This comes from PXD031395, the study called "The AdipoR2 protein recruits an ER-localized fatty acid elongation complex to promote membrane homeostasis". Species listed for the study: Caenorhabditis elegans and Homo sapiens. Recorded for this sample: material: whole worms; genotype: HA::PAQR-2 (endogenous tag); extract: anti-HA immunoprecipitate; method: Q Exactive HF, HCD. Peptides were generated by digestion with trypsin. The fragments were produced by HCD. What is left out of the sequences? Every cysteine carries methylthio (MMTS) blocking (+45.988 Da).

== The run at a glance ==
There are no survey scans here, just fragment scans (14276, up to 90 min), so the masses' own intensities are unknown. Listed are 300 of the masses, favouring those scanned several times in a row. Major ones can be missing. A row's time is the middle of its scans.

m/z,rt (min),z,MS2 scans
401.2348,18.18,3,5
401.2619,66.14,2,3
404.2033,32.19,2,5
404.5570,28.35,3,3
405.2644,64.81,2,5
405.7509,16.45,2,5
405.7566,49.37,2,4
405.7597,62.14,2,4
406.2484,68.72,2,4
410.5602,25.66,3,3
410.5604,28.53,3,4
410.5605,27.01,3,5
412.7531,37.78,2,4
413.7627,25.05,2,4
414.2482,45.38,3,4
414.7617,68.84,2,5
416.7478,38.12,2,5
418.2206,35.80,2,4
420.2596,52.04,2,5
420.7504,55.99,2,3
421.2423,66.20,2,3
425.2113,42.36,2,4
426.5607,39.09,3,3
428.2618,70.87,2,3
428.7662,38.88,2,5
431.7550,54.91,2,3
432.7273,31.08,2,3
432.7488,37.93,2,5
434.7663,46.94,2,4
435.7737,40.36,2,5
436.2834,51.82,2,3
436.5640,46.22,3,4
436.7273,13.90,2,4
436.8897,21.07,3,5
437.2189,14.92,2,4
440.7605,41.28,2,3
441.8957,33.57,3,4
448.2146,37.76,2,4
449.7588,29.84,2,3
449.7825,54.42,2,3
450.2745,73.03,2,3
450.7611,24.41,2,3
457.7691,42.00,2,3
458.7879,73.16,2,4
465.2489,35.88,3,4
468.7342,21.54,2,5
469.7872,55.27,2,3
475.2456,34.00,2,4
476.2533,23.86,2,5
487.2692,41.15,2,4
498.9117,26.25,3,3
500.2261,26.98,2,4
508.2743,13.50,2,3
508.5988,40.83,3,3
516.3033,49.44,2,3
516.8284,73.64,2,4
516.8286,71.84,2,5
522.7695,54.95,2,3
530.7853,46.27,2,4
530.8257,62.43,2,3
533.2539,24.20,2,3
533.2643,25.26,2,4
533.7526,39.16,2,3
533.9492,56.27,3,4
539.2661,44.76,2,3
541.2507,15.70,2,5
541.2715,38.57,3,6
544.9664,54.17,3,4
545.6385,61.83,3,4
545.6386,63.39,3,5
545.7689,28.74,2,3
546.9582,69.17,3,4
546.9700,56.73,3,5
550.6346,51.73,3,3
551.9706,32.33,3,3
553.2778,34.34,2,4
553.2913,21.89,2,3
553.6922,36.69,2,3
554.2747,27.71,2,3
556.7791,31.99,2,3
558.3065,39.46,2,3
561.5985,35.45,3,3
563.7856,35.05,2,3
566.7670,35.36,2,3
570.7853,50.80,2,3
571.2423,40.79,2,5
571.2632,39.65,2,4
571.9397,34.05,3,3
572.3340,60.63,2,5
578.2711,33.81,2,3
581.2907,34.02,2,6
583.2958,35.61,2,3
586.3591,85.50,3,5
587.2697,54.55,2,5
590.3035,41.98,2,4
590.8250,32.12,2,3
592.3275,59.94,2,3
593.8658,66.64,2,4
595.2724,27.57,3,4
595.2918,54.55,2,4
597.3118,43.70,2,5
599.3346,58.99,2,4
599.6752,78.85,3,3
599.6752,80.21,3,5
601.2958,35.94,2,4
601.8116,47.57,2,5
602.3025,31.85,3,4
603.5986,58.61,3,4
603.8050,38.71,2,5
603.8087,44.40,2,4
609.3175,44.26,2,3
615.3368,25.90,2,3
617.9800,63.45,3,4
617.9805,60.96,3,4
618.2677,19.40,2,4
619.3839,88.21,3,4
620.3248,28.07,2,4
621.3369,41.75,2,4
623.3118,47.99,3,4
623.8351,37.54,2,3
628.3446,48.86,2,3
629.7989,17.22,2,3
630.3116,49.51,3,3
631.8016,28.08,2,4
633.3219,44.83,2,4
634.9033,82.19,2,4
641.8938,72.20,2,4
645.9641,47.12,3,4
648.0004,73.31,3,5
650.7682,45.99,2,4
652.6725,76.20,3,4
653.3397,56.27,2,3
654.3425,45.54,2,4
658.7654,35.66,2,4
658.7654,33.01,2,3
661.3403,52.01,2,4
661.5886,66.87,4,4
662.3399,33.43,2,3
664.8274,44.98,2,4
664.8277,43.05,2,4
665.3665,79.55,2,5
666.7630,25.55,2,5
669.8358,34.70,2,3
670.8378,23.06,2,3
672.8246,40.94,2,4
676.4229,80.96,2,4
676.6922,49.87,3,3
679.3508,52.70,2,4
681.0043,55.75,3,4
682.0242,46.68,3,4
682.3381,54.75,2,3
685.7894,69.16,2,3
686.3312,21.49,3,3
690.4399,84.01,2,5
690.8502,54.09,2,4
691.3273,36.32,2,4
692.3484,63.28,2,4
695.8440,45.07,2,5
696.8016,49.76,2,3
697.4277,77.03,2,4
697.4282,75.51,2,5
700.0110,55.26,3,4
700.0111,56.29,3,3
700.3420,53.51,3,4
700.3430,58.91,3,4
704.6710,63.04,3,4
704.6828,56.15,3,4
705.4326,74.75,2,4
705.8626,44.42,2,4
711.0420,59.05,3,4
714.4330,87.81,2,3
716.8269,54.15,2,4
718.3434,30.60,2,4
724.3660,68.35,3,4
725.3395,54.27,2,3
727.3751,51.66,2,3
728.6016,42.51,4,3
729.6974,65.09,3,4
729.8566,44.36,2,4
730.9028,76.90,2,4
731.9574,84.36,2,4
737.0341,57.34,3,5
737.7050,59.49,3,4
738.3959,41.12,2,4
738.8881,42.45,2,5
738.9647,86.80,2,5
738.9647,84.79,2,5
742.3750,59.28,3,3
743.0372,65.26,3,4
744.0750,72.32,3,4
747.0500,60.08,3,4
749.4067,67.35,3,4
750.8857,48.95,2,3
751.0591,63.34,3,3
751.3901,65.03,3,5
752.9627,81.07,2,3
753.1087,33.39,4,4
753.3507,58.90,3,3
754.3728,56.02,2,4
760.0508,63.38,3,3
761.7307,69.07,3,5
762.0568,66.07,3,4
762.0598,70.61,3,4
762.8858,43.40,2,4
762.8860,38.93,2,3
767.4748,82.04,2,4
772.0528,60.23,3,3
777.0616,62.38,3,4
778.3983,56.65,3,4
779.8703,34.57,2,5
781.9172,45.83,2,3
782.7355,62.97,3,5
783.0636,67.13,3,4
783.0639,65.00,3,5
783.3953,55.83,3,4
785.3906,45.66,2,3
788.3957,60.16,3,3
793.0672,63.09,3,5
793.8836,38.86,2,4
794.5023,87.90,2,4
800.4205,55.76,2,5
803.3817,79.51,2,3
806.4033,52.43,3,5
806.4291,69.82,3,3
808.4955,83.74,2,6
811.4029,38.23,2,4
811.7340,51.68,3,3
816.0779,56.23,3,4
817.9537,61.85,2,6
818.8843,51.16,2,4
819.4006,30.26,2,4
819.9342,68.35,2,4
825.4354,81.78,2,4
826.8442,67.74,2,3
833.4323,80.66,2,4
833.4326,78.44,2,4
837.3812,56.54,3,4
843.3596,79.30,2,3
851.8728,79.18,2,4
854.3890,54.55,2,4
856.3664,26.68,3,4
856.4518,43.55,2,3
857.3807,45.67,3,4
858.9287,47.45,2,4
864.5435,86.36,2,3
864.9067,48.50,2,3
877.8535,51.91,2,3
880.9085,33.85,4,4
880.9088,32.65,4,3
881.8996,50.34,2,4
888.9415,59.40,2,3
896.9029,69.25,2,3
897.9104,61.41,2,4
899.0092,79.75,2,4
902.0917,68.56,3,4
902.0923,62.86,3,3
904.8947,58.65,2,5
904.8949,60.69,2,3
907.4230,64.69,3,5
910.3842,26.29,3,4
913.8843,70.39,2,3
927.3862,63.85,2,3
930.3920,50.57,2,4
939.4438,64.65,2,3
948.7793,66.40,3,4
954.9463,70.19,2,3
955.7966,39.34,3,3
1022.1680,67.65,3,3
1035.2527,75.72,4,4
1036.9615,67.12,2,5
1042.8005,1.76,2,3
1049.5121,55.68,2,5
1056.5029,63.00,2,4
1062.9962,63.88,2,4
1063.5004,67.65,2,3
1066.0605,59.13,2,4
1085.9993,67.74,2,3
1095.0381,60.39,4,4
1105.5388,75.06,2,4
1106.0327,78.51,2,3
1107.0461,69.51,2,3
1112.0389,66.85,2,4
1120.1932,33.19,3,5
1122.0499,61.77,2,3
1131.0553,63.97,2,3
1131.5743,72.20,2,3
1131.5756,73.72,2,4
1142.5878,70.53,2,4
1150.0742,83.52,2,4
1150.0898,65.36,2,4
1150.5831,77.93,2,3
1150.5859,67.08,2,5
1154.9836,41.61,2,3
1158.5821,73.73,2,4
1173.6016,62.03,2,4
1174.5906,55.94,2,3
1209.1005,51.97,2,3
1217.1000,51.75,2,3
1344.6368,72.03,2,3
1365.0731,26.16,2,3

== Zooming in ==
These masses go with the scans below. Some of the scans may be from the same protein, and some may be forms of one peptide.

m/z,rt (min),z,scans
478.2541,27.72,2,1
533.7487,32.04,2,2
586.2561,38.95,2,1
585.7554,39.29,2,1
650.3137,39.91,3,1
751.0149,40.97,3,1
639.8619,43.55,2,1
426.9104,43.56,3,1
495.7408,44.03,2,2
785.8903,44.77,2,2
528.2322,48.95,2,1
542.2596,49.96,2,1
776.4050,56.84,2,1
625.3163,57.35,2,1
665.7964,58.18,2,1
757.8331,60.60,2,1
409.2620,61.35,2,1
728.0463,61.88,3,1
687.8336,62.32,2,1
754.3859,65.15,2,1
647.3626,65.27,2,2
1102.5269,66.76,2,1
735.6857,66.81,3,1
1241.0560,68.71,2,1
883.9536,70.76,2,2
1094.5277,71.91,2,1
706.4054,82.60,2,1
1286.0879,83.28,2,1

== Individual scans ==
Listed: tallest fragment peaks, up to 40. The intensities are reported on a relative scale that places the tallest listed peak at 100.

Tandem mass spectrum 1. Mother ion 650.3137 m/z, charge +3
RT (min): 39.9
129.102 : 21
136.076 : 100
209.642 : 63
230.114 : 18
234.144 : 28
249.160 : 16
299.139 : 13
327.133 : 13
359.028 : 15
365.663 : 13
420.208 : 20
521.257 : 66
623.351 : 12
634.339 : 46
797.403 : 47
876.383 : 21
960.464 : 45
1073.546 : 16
Annotation: 234.144 -> y2 +SK, 420.208 -> y4 +GE, 521.257 -> y5 +T, 634.339 -> y6 +I, 797.403 -> y7 +Y, 960.464 -> y8 +Y, 1073.546 -> y9 +I, 876.383 -> b7, 129.102 -> y1-18, 365.663 -> b6-18(2+), 230.114 -> int. QT, 299.139 -> int. YY-28, 327.133 -> int. YY, 136.076 -> imm(Y)
Likeliest peptide: M[+15.9949]KENQTQIYYITGESK
Match confidence: 90%
Alternative assignments: -

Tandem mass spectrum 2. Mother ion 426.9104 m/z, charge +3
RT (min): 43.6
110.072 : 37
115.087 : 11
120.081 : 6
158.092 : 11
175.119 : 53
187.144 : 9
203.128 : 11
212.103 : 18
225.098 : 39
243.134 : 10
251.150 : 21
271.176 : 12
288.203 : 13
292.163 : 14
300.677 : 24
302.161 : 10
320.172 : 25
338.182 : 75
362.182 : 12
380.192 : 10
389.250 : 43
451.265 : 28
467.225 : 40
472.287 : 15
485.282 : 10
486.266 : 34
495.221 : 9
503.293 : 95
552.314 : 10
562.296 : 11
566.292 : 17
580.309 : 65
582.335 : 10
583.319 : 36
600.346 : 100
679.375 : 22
Annotation: 175.119 -> y1 +R, 288.203 -> y2 +L, 389.250 -> y3 +T, 503.293 -> y4 +N, 600.346 -> y5 +P, 300.677 -> y5(2+), 583.319 -> y10(2+), 338.182 -> b3 +ISH, 451.265 -> b4 +L, 580.309 -> b5 +E, 679.375 -> b6 +V, 158.092 -> y1-17, 271.176 -> y2-17, 485.282 -> y4-18, 486.266 -> y4-17, 582.335 -> y5-18, 292.163 -> y5-17(2+), 320.172 -> b3-18, 562.296 -> b5-18, 552.314 -> a5, 212.103 -> int. PN, 225.098 -> int. SH, 243.134 -> int. LE, 251.150 -> int. HL, 362.182 -> int. HLE-18, 380.192 -> int. HLE, 467.225 -> int. SHLE, 110.072 -> imm(H)
Likeliest peptide: ISHLEVPNTLR
Match confidence: 99%
Alternative assignments: -

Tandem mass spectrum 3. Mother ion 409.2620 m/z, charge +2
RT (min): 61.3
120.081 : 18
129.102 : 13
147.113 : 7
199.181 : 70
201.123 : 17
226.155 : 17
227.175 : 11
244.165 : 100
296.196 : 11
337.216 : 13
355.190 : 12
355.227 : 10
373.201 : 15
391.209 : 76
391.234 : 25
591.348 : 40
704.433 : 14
Annotation: 147.113 -> y1 +K, 244.165 -> y2 +P, 391.234 -> y3 +F, 591.348 -> y5 +SI, 704.433 -> y6 +L, 227.175 -> b2 +LL, 129.102 -> y1-18, 226.155 -> y2-18, 296.196 -> b3-18, 199.181 -> a2, 201.123 -> int. LS, 120.081 -> imm(F)
Likeliest peptide: LLSIFPK
Match confidence: 99%
Alternative assignments: -

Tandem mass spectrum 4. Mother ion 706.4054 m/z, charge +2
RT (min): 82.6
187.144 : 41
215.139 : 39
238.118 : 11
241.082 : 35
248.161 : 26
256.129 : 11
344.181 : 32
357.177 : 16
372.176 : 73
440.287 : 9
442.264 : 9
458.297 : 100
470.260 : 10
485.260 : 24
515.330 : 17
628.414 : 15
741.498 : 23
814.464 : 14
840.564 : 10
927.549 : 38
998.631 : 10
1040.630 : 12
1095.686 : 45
Annotation: 248.161 -> y2 +TK, 458.297 -> y4 +PL, 814.464 -> y7 +ENI, 927.549 -> y8 +I, 1040.630 -> y9 +I, 372.176 -> b3 +[+42.0106]-TDL, 485.260 -> b4 +I, 440.287 -> y4-18, 241.082 -> b2-18, 344.181 -> a3, 187.144 -> int. LT-28, 215.139 -> int. LT, 357.177 -> int. IEN, 470.260 -> int. IIEN
Likeliest peptide: [+42.0106]-TDLIIENIPLTK
Match confidence: 90%
Alternative assignments: -

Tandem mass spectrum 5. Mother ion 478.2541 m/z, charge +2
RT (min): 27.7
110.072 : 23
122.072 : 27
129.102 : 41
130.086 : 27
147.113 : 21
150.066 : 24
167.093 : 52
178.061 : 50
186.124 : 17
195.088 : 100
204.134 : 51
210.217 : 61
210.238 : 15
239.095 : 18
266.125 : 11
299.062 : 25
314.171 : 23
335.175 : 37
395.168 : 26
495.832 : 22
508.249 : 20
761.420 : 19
Annotation: 147.113 -> y1 +K, 204.134 -> y2 +G, 335.175 -> y3 +M, 761.420 -> y7, 195.088 -> b2 +GH, 266.125 -> b3 +A, 395.168 -> b4 +E, 508.249 -> b5 +I, 129.102 -> y1-18, 130.086 -> y1-17, 186.124 -> y2-18, 167.093 -> a2, 314.171 -> int. AEI, 110.072 -> imm(H)
Likeliest peptide: GHAEILMGK
Match confidence: 99%
Alternative assignments: -

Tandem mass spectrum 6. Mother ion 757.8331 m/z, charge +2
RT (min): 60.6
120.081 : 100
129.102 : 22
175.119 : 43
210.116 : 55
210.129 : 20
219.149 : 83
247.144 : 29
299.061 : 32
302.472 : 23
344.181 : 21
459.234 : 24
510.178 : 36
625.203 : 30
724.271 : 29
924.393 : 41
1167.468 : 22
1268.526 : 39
Annotation: 175.119 -> y1 +R, 510.178 -> y4 +ACD, 625.203 -> y5 +D, 724.271 -> y6 +V, 924.393 -> y8 +SL, 1167.468 -> y10 +NE, 1268.526 -> y11 +T, 247.144 -> b2 +FV, 219.149 -> a2, 120.081 -> imm(F)
Likeliest peptide: FVTNESLVDACDR
Match confidence: 99%
Alternative assignments: -

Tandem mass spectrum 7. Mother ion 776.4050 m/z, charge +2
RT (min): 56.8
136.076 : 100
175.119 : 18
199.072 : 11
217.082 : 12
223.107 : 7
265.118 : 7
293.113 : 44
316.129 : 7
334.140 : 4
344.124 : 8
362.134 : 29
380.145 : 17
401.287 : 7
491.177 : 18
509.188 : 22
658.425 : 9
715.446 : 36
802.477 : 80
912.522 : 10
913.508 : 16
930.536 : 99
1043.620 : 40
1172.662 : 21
Annotation: 175.119 -> y1 +R, 401.287 -> y3 +LI, 658.425 -> y6 +GSL, 715.446 -> y7 +G, 802.477 -> y8 +S, 930.536 -> y9 +Q, 1043.620 -> y10 +I, 1172.662 -> y11 +E, 217.082 -> b2 +ES, 380.145 -> b3 +Y, 509.188 -> b4 +E, 912.522 -> y9-18, 913.508 -> y9-17, 199.072 -> b2-18, 362.134 -> b3-18, 491.177 -> b4-18, 265.118 -> int. YE-28, 293.113 -> int. YE, 136.076 -> imm(Y)
Likeliest peptide: ESYEIQSGGSLLIR
Match confidence: 99%
Alternative assignments: -

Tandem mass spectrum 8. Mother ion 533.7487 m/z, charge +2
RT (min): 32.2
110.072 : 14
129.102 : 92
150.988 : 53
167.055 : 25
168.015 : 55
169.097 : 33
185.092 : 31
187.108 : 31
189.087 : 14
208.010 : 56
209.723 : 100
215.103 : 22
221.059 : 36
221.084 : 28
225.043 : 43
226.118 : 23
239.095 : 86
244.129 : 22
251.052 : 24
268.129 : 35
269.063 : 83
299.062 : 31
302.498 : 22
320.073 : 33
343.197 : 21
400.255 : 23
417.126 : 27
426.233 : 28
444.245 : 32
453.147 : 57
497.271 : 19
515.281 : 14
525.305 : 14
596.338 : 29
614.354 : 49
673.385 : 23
Annotation: 168.015 -> y1 +C, 269.063 -> y2 +T, 453.147 -> y4 +PS, 215.103 -> b2 +VD, 343.197 -> b3 +K, 444.245 -> b4 +T, 614.354 -> b6 +VA, 251.052 -> y2-18, 426.233 -> b4-18, 525.305 -> b5-18, 596.338 -> b6-18, 187.108 -> a2, 400.255 -> int. KTVA
Likeliest peptide: VDKTVAPSTC
Match confidence: 99%
Alternative assignments: -

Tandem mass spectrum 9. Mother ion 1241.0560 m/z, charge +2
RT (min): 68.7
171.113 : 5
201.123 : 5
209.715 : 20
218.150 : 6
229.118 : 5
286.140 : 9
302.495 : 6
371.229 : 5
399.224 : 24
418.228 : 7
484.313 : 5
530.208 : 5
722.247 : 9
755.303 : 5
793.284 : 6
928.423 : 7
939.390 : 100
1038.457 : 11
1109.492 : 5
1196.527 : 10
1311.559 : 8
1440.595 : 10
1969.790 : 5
Annotation: 218.150 -> y2 +AK, 418.228 -> y4 +AE, 755.303 -> y7 +SCT, 939.390 -> y9 +PS, 1038.457 -> y10 +V, 1109.492 -> y11 +A, 1196.527 -> y12 +S, 1311.559 -> y13 +D, 1440.595 -> y14 +E, 1969.790 -> y19, 171.113 -> b2 +LG, 399.224 -> b4 +LD, 928.423 -> b9, 201.123 -> y2-17, 371.229 -> a4, 229.118 -> int. LD, 286.140 -> int. GLD
Likeliest peptide: LGLDIGDDEIEDSAVPSSCTAEAK
Match confidence: 99%
Alternative assignments: -

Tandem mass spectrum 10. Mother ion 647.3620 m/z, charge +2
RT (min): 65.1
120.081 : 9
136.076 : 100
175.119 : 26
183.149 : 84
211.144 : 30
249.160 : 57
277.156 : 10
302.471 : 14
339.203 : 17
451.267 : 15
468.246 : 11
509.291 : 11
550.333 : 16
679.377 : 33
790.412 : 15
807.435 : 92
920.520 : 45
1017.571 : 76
Annotation: 175.119 -> y1 +R, 451.267 -> y3 +YI, 550.333 -> y4 +V, 679.377 -> y5 +E, 807.435 -> y6 +Q, 920.520 -> y7 +L, 1017.571 -> y8 +P, 509.291 -> y8(2+), 277.156 -> b2 +LY, 790.412 -> y6-17, 249.160 -> a2, 183.149 -> int. PL-28, 211.144 -> int. PL, 339.203 -> int. PLQ, 468.246 -> int. PLQE, 136.076 -> imm(Y)
Likeliest peptide: LYPLQEVYIR
Match confidence: 99%
Alternative assignments: -

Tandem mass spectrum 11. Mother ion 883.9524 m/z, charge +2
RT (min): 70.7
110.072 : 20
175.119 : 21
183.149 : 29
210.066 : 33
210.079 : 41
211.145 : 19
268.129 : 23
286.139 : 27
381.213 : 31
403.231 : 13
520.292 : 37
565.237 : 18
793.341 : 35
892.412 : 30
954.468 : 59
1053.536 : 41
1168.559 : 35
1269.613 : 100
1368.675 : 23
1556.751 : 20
Annotation: 175.119 -> y1 +R, 520.292 -> y4 +TML, 954.468 -> y8, 1053.536 -> y9 +V, 1168.559 -> y10 +D, 1269.613 -> y11 +T, 1368.675 -> y12 +V, 1556.751 -> y14 +ST, 211.145 -> b2 +LP, 381.213 -> b4-18, 183.149 -> a2, 268.129 -> int. PST-18, 286.139 -> int. PST
Likeliest peptide: LPSTVTDVAFTDTMLR
Match confidence: 99%
Alternative assignments: -

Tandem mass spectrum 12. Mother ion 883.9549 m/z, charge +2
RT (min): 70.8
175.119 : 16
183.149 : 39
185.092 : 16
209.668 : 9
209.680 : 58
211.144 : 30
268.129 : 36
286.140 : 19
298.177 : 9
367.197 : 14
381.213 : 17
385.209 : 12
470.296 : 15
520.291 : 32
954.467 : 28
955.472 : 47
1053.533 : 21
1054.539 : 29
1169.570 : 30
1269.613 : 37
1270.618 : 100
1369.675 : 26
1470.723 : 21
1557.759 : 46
The same precursor as scan 11 and at about the same time. The peaks in common include scan 11's b2, y1, y4, y8, y9 and y11.
Annotation: 175.119 -> y1 +R, 520.291 -> y4 +TML, 954.467 -> y8, 1053.533 -> y9 +V, 1269.613 -> y11 +TD, 211.144 -> b2 +LP, 298.177 -> b3 +S, 381.213 -> b4-18, 183.149 -> a2, 268.129 -> int. PST-18, 286.140 -> int. PST, 385.209 -> int. PSTV
Likeliest peptide: LPSTVTDVAFTDTMLR
Match confidence: 90%
Alternative assignments: -

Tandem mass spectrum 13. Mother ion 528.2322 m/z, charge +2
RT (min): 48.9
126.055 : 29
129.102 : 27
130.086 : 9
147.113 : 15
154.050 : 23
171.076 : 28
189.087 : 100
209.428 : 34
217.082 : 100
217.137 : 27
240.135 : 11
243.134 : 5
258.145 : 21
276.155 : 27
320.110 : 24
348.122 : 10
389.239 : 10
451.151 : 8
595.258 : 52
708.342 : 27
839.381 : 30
Annotation: 147.113 -> y1 +K, 276.155 -> y2 +E, 389.239 -> y3 +I, 595.258 -> y5 +GC, 708.342 -> y6 +I, 839.381 -> y7 +M, 217.082 -> b2 +SE, 348.122 -> b3 +M, 129.102 -> y1-18, 130.086 -> y1-17, 258.145 -> y2-18, 189.087 -> a2, 243.134 -> int. IE, 320.110 -> int. IGC, 451.151 -> int. MIGC
Likeliest peptide: SEMIGCIEK
Match confidence: 99%
Alternative assignments: -

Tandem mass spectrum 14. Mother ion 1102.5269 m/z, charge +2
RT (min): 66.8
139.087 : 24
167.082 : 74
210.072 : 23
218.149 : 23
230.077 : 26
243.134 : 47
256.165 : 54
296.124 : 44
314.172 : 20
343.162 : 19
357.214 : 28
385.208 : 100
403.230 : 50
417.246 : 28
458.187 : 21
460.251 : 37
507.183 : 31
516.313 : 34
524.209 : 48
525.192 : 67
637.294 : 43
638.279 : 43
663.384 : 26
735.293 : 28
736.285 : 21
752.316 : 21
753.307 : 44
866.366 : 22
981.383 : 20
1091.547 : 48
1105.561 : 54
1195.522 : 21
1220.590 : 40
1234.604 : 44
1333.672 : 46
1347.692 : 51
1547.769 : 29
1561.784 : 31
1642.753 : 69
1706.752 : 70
Annotation: 460.251 -> y4, 866.366 -> y8, 981.383 -> y9 +D, 1195.522 -> y11 +TI, 1706.752 -> y16, 256.165 -> b3 +AAL, 385.208 -> b4 +E, 1642.753 -> y16-64, 357.214 -> a4, 314.172 -> int. ALE
Likeliest peptide: AALEIPDDLATIDGSM[+15.9949]DTPSR
Match confidence: 90%
Alternative assignments: -

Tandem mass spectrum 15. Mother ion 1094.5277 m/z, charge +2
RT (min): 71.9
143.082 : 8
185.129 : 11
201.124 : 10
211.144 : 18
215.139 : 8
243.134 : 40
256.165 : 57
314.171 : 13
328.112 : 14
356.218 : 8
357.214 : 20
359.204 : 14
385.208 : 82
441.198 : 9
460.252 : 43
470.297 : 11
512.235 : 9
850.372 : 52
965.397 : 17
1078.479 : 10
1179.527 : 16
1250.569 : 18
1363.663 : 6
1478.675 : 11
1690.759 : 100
Relative to scan 14, the neutral mass is about 16.00 Da lighter. Shared peaks include scan 14's b3, b4 and y4. Moved by the same mass: scan 14's y8 to 850.372, y9 to 965.397, y11 to 1179.527, y16 to 1690.759.
Annotation: 359.204 -> y3 +PSR, 460.252 -> y4 +T, 850.372 -> y8, 965.397 -> y9 +D, 1078.479 -> y10 +I, 1179.527 -> y11 +T, 1250.569 -> y12 +A, 1363.663 -> y13 +L, 1478.675 -> y14 +D, 1690.759 -> y16 +PD, 143.082 -> b2 +AA, 256.165 -> b3 +L, 385.208 -> b4 +E, 357.214 -> a4, 185.129 -> int. AL, 211.144 -> int. IP, 215.139 -> int. TI, 243.134 -> int. LE, 314.171 -> int. ALE, 328.112 -> int. PDD, 356.218 -> int. LEI, 441.198 -> int. IPDD, 512.235 -> int. PDDLA
Likeliest peptide: AALEIPDDLATIDGSMDTPSR
Match confidence: 99%
Alternative assignments: -

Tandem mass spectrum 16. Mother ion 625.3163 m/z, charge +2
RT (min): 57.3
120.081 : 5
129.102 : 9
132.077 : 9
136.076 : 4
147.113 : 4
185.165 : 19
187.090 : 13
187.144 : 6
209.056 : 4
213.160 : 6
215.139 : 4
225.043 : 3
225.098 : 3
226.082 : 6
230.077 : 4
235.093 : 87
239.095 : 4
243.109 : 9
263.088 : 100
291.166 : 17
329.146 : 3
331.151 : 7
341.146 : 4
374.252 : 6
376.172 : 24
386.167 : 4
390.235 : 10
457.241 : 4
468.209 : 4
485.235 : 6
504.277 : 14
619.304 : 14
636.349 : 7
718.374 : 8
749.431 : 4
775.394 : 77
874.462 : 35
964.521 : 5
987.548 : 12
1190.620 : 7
Annotation: 147.113 -> y1 +K, 291.166 -> y3 +GS, 390.235 -> y4 +V, 504.277 -> y5 +N, 619.304 -> y6 +D, 718.374 -> y7 +V, 775.394 -> y8 +G, 874.462 -> y9 +V, 987.548 -> y10 +L, 263.088 -> b2 +CL, 376.172 -> b3 +L, 129.102 -> y1-18, 235.093 -> a2, 185.165 -> int. LV-28, 213.160 -> int. LV, 230.077 -> int. DN, 329.146 -> int. VDN, 386.167 -> int. GVDN
Likeliest peptide: CLLVGVDNVGSK
Match confidence: 99%
Alternative assignments: -

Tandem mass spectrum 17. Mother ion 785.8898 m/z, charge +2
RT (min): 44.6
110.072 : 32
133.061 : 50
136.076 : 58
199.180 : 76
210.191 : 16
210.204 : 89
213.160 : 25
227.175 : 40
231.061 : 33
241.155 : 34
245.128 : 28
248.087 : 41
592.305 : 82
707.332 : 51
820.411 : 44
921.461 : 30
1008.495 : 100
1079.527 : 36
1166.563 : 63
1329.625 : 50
Annotation: none
Likeliest peptide: no reliable match

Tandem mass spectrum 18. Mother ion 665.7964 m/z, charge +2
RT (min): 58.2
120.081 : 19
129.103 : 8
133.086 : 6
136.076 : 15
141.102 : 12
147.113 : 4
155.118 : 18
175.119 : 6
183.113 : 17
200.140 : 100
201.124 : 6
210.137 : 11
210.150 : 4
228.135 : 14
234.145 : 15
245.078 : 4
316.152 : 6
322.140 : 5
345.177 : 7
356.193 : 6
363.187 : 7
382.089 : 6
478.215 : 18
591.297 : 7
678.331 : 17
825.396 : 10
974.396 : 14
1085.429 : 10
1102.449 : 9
Annotation: 147.113 -> y1 +K, 234.145 -> y2 +S, 363.187 -> y3 +E, 478.215 -> y4 +D, 591.297 -> y5 +I, 678.331 -> y6 +S, 825.396 -> y7 +F, 974.396 -> y8 +C, 1102.449 -> y9 +Q, 228.135 -> b2 +NI, 356.193 -> b3 +Q, 129.103 -> y1-18, 345.177 -> y3-18, 1085.429 -> y9-17, 200.140 -> a2, 183.113 -> int. SI-18, 201.124 -> int. SI, 245.078 -> int. DE, 316.152 -> int. SID, 120.081 -> imm(F)
Likeliest peptide: NIQCFSIDESK isolated at M+1
Match confidence: 99%
Alternative assignments: -

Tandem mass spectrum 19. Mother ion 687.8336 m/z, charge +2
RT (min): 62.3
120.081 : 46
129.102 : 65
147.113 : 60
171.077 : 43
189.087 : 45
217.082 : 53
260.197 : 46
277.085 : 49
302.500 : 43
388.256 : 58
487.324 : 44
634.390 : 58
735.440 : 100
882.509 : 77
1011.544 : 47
Annotation: 147.113 -> y1 +K, 260.197 -> y2 +L, 388.256 -> y3 +Q, 487.324 -> y4 +V, 634.390 -> y5 +F, 735.440 -> y6 +T, 882.509 -> y7 +F, 1011.544 -> y8 +E, 217.082 -> b2 +TD, 129.102 -> y1-18, 189.087 -> a2, 277.085 -> int. M[+15.9949]E, 120.081 -> imm(F)
Likeliest peptide: TDM[+15.9949]EFTFVQLK
Match confidence: 99%
Alternative assignments: -

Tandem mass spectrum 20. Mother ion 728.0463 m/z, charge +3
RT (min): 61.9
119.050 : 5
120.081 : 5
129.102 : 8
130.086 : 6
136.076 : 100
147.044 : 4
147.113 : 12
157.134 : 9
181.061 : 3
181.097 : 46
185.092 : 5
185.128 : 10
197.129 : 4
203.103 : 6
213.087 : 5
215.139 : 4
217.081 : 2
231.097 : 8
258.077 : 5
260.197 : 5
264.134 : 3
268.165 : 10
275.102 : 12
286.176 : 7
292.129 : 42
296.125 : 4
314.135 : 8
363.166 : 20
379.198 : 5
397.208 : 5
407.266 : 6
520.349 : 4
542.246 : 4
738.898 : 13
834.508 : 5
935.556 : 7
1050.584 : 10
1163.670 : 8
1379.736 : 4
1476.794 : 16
Annotation: 147.113 -> y1 +K, 260.197 -> y2 +I, 407.266 -> y3 +F, 520.349 -> y4 +L, 834.508 -> y7 +GKE, 935.556 -> y8 +T, 1050.584 -> y9 +D, 1163.670 -> y10 +L, 1379.736 -> y12 +SE, 1476.794 -> y13 +P, 738.898 -> y13(2+), 292.129 -> b2 +YQ, 363.166 -> b3 +A, 129.102 -> y1-18, 130.086 -> y1-17, 275.102 -> b2-17, 264.134 -> a2, 157.134 -> int. AL-28, 185.092 -> int. PS, 185.128 -> int. AL, 197.129 -> int. LT-18, 203.103 -> int. TE-28, 213.087 -> int. TE-18, 215.139 -> int. LT, 217.081 -> int. SE, 231.097 -> int. TE, 268.165 -> int. ALT-18, 286.176 -> int. ALT, 296.125 -> int. EPS-18, 314.135 -> int. EPS, 542.246 -> int. PSELD, 120.081 -> imm(F), 136.076 -> imm(Y)
Likeliest peptide: YQALTEPSELDTGKELFIK
Match confidence: 99%
Alternative assignments: -

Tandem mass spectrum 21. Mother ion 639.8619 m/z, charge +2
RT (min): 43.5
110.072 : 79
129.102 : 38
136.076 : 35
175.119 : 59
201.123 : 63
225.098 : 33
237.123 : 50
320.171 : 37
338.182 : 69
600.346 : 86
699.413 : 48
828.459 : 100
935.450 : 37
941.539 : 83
Same neutral mass as scan 2, in a different charge state and at about the same time. The peaks in common include that scan's b3, y1 and y5.
Annotation: 175.119 -> y1 +R, 600.346 -> y5, 699.413 -> y6 +V, 828.459 -> y7 +E, 941.539 -> y8 +L, 201.123 -> b2 +IS, 338.182 -> b3 +H, 320.171 -> b3-18, 225.098 -> int. SH, 110.072 -> imm(H)
Likeliest peptide: ISHLEVPNTLR
Match confidence: 99%
Alternative assignments: -

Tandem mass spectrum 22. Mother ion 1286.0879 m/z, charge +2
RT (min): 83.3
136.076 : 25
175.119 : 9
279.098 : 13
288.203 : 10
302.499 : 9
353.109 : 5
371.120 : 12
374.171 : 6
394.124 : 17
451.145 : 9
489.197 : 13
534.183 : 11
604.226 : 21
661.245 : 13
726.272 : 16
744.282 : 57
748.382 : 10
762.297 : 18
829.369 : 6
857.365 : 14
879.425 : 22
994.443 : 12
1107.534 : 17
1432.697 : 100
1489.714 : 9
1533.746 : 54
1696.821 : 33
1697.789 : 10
Annotation: 175.119 -> y1 +R, 288.203 -> y2 +L, 748.382 -> y6, 879.425 -> y7 +M, 994.443 -> y8 +D, 1107.534 -> y9 +L, 1432.697 -> y12 +PEV, 1533.746 -> y13 +T, 1696.821 -> y14 +Y, 374.171 -> b3 +[-17.0265]-QVY, 489.197 -> b4 +D, 604.226 -> b5 +D, 661.245 -> b6 +G, 762.297 -> b7 +T, 744.282 -> b7-18, 857.365 -> b8-18, 279.098 -> int. YD, 394.124 -> int. YDD, 451.145 -> int. YDDG, 136.076 -> imm(Y)
Likeliest peptide: [-17.0265]-QVYDDGTLYTPEVLDMTTEELR
Match confidence: 99%
Alternative assignments: -

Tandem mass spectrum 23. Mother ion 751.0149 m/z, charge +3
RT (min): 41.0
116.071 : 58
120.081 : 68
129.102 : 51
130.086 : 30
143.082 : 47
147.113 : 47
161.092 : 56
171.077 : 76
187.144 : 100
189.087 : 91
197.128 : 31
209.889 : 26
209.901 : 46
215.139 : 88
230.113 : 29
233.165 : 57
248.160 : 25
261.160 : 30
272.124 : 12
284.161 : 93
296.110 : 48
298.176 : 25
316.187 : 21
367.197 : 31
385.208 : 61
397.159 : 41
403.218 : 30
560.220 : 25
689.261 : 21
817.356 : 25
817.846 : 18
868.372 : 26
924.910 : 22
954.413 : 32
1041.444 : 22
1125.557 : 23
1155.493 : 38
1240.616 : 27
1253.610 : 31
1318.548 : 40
Annotation: 147.113 -> y1 +K, 296.110 -> y2 +C, 397.159 -> y3 +T, 560.220 -> y4 +Y, 689.261 -> y5 +E, 817.356 -> y6 +K, 954.413 -> y7 +H, 1041.444 -> y8 +S, 1155.493 -> y9 +N, 1318.548 -> y10 +Y, 817.846 -> y13(2+) +STQ, 868.372 -> y14(2+) +T, 924.910 -> y15(2+) +L, 189.087 -> b2 +ST, 403.218 -> b4 +LT, 129.102 -> y1-18, 130.086 -> y1-17, 171.077 -> b2-18, 284.161 -> b3-18, 385.208 -> b4-18, 161.092 -> a2, 187.144 -> int. TL-28, 197.128 -> int. TL-18, 215.139 -> int. TL, 230.113 -> int. TQ, 298.176 -> int. TLT-18, 316.187 -> int. TLT
Likeliest peptide: STLTLTSTQYNSHKEYTCK
Match confidence: 99%
Alternative assignments: -

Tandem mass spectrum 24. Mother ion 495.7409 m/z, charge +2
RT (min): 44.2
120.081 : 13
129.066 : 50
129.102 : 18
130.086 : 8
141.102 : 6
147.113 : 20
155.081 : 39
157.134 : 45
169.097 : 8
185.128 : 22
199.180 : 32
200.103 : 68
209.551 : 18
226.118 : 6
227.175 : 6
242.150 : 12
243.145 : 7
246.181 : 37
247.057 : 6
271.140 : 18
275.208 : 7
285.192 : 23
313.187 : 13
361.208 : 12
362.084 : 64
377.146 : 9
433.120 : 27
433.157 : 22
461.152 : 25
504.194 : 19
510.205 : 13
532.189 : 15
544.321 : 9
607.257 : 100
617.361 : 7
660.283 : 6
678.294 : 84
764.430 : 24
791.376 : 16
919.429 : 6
Annotation: 147.113 -> y1 +K, 246.181 -> y2 +V, 361.208 -> y3 +D, 510.205 -> y4 +C, 607.257 -> y5 +P, 678.294 -> y6 +A, 791.376 -> y7 +I, 919.429 -> y9 +GA, 129.066 -> b2 +AG, 200.103 -> b3 +A, 313.187 -> b4 +I, 129.102 -> y1-18, 130.086 -> y1-17, 660.283 -> y6-18, 285.192 -> a4, 141.102 -> int. AP-28, 157.134 -> int. AI-28, 169.097 -> int. AP, 185.128 -> int. AI, 242.150 -> int. GAI, 247.057 -> int. PC, 362.084 -> int. PCD, 433.120 -> int. APCD, 461.152 -> int. PCDV
Likeliest peptide: AGAIAPCDVK
Match confidence: 99%
Alternative assignments: -

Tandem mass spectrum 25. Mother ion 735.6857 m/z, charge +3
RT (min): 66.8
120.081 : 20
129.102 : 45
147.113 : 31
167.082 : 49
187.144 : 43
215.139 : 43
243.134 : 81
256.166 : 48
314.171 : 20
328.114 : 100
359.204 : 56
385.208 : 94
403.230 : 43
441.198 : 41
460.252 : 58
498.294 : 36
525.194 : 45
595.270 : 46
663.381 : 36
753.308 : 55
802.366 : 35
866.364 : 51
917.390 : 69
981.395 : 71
Annotation: 359.204 -> y3 +PSR, 460.252 -> y4 +T, 866.364 -> y8, 981.395 -> y9 +D, 256.166 -> b3 +AAL, 385.208 -> b4 +E, 498.294 -> b5 +I, 802.366 -> y8-64, 917.390 -> y9-64, 314.171 -> int. ALE, 328.114 -> int. PDD, 441.198 -> int. IPDD
Likeliest peptide: AALEIPDDLATIDGSM[+15.9949]DTPSR isolated at M+1
Match confidence: 90%
Alternative assignments: -

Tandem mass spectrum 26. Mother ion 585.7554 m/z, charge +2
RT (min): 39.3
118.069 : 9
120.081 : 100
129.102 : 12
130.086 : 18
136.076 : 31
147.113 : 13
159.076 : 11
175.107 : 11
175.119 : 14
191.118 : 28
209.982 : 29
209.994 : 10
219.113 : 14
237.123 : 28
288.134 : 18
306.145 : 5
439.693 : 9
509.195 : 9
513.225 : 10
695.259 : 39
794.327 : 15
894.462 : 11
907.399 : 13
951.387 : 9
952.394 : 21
Annotation: 175.119 -> y1 +R, 509.195 -> y4 +GCQ, 695.259 -> y6 +GE, 794.327 -> y7 +V, 952.394 -> y9 +SA, 219.113 -> b2 +AF, 306.145 -> b3 +S, 288.134 -> b3-18, 191.118 -> a2, 159.076 -> int. SA, 120.081 -> imm(F)
Likeliest peptide: AFSAVGEGCQR
Match confidence: 99%
Alternative assignments: -

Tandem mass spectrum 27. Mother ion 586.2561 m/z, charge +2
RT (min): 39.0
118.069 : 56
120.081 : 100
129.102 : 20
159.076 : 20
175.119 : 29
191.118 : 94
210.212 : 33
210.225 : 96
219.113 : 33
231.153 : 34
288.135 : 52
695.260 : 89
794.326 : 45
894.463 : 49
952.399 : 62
Annotation: 175.119 -> y1 +R, 695.260 -> y6, 794.326 -> y7 +V, 952.399 -> y9 +SA, 219.113 -> b2 +AF, 288.135 -> b3-18, 191.118 -> a2, 159.076 -> int. SA, 120.081 -> imm(F)
Likeliest peptide: AFSAVGEGCQR isolated at M+1
Match confidence: 90%
Alternative assignments: -

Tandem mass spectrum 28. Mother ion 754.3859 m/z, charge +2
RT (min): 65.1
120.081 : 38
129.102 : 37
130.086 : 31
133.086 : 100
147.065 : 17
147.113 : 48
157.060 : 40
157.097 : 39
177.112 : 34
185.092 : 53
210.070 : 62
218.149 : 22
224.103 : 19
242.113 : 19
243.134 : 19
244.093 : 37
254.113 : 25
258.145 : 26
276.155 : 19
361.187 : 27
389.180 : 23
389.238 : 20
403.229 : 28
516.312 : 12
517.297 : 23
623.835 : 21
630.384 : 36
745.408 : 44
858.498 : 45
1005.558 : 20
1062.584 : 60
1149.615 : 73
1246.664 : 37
Annotation: 147.113 -> y1 +K, 276.155 -> y2 +E, 389.238 -> y3 +L, 517.297 -> y4 +Q, 630.384 -> y5 +L, 745.408 -> y6 +D, 858.498 -> y7 +L, 1005.558 -> y8 +F, 1062.584 -> y9 +G, 1149.615 -> y10 +S, 1246.664 -> y11 +P, 623.835 -> y11(2+), 129.102 -> y1-18, 130.086 -> y1-17, 258.145 -> y2-18, 157.060 -> b2-18, 244.093 -> b3-18, 157.097 -> int. SP-28, 185.092 -> int. SP, 224.103 -> int. PSG-18, 242.113 -> int. PSG, 243.134 -> int. LE, 389.180 -> int. PSGF, 120.081 -> imm(F)
Likeliest peptide: SSSPSGFLDLQLEK
Match confidence: 99%
Alternative assignments: -

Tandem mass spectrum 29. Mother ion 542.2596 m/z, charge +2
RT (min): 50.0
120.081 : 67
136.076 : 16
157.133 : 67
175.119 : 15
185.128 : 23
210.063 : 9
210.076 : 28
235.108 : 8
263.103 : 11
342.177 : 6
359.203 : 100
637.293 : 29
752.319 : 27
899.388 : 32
Annotation: 175.119 -> y1 +R, 359.203 -> y3 +PS, 637.293 -> y5 +YD, 752.319 -> y6 +D, 899.388 -> y7 +F, 185.128 -> b2 +AL, 342.177 -> y3-17, 157.133 -> a2, 235.108 -> int. FD-28, 263.103 -> int. FD, 120.081 -> imm(F), 136.076 -> imm(Y)
Likeliest peptide: ALFDYDPSR
Match confidence: 99%
Alternative assignments: -

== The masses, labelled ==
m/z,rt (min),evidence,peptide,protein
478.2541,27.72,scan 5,GHAEILMGK,rplp-0
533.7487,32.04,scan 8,VDKTVAPSTC,-
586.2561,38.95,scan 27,AFSAVGEGCQR isolated at M+1,imb-3
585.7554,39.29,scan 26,AFSAVGEGCQR,imb-3
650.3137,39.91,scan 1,M[+15.9949]KENQTQIYYITGESK,hsp-90
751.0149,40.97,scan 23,STLTLTSTQYNSHKEYTCK,-
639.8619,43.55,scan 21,ISHLEVPNTLR,iglr-2
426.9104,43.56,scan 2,ISHLEVPNTLR,iglr-2
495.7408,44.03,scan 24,AGAIAPCDVK,rplp-0
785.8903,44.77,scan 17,unknown,-
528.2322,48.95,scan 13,SEMIGCIEK,rps-3A
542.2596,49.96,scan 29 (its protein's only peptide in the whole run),ALFDYDPSR,dlg-1 (rests on one peptide)
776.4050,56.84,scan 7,ESYEIQSGGSLLIR,iglr-2
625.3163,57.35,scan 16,CLLVGVDNVGSK,rplp-0
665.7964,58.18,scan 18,NIQCFSIDESK isolated at M+1,iglr-2
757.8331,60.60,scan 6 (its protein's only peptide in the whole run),FVTNESLVDACDR,ipgm-1 (rests on one peptide)
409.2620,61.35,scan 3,LLSIFPK,iglr-2 (or a close relative)
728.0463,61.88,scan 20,YQALTEPSELDTGKELFIK,hsp-90
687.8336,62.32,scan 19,TDM[+15.9949]EFTFVQLK,"KRT80 of Homo sapiens (or a close relative), a contaminant"
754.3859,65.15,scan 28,SSSPSGFLDLQLEK,iglr-2
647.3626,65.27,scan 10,LYPLQEVYIR,rps-3A
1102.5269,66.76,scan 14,AALEIPDDLATIDGSM[+15.9949]DTPSR,iglr-2
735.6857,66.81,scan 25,AALEIPDDLATIDGSM[+15.9949]DTPSR isolated at M+1,iglr-2
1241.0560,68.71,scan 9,LGLDIGDDEIEDSAVPSSCTAEAK,hsp-90
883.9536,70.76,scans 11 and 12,LPSTVTDVAFTDTMLR,iglr-2
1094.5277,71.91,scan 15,AALEIPDDLATIDGSMDTPSR,iglr-2
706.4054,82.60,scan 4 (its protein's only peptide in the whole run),[+42.0106]-TDLIIENIPLTK,C29F7.2 (rests on one peptide)
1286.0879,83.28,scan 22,[-17.0265]-QVYDDGTLYTPEVLDMTTEELR,rplp-0

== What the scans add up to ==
- Scans 1, 9 and 20: 3 peptides of Heat shock protein 90 (hsp-90, Q18688, Caenorhabditis elegans). These scans cover residues 49-67, 454-469 and 664-687 of its 702 residues.
- Scans 2, 3, 7, 11, 12, 14, 15, 18, 21, 25 and 28: 7 peptides of Immunoglobulin domain and leucine-rich repeat-containing protein 2 (iglr-2, P34595, Caenorhabditis elegans). These scans cover residues 25-38, 54-64, 141-147, 180-190, 295-310, 438-451 and 684-704 of its 773 residues. 1 of the peptides could also come from a close relative.
- Scans 5, 16, 22 and 24: 4 peptides of Large ribosomal subunit protein uL10 (rplp-0, Q93572, Caenorhabditis elegans). These scans cover residues 27-38, 49-57, 113-122 and 191-212 of its 312 residues.
- Scans 10 and 13: 2 peptides of Small ribosomal subunit protein eS1 (rps-3A, P48154, Caenorhabditis elegans). These scans cover residues 164-172 and 202-211 of its 257 residues.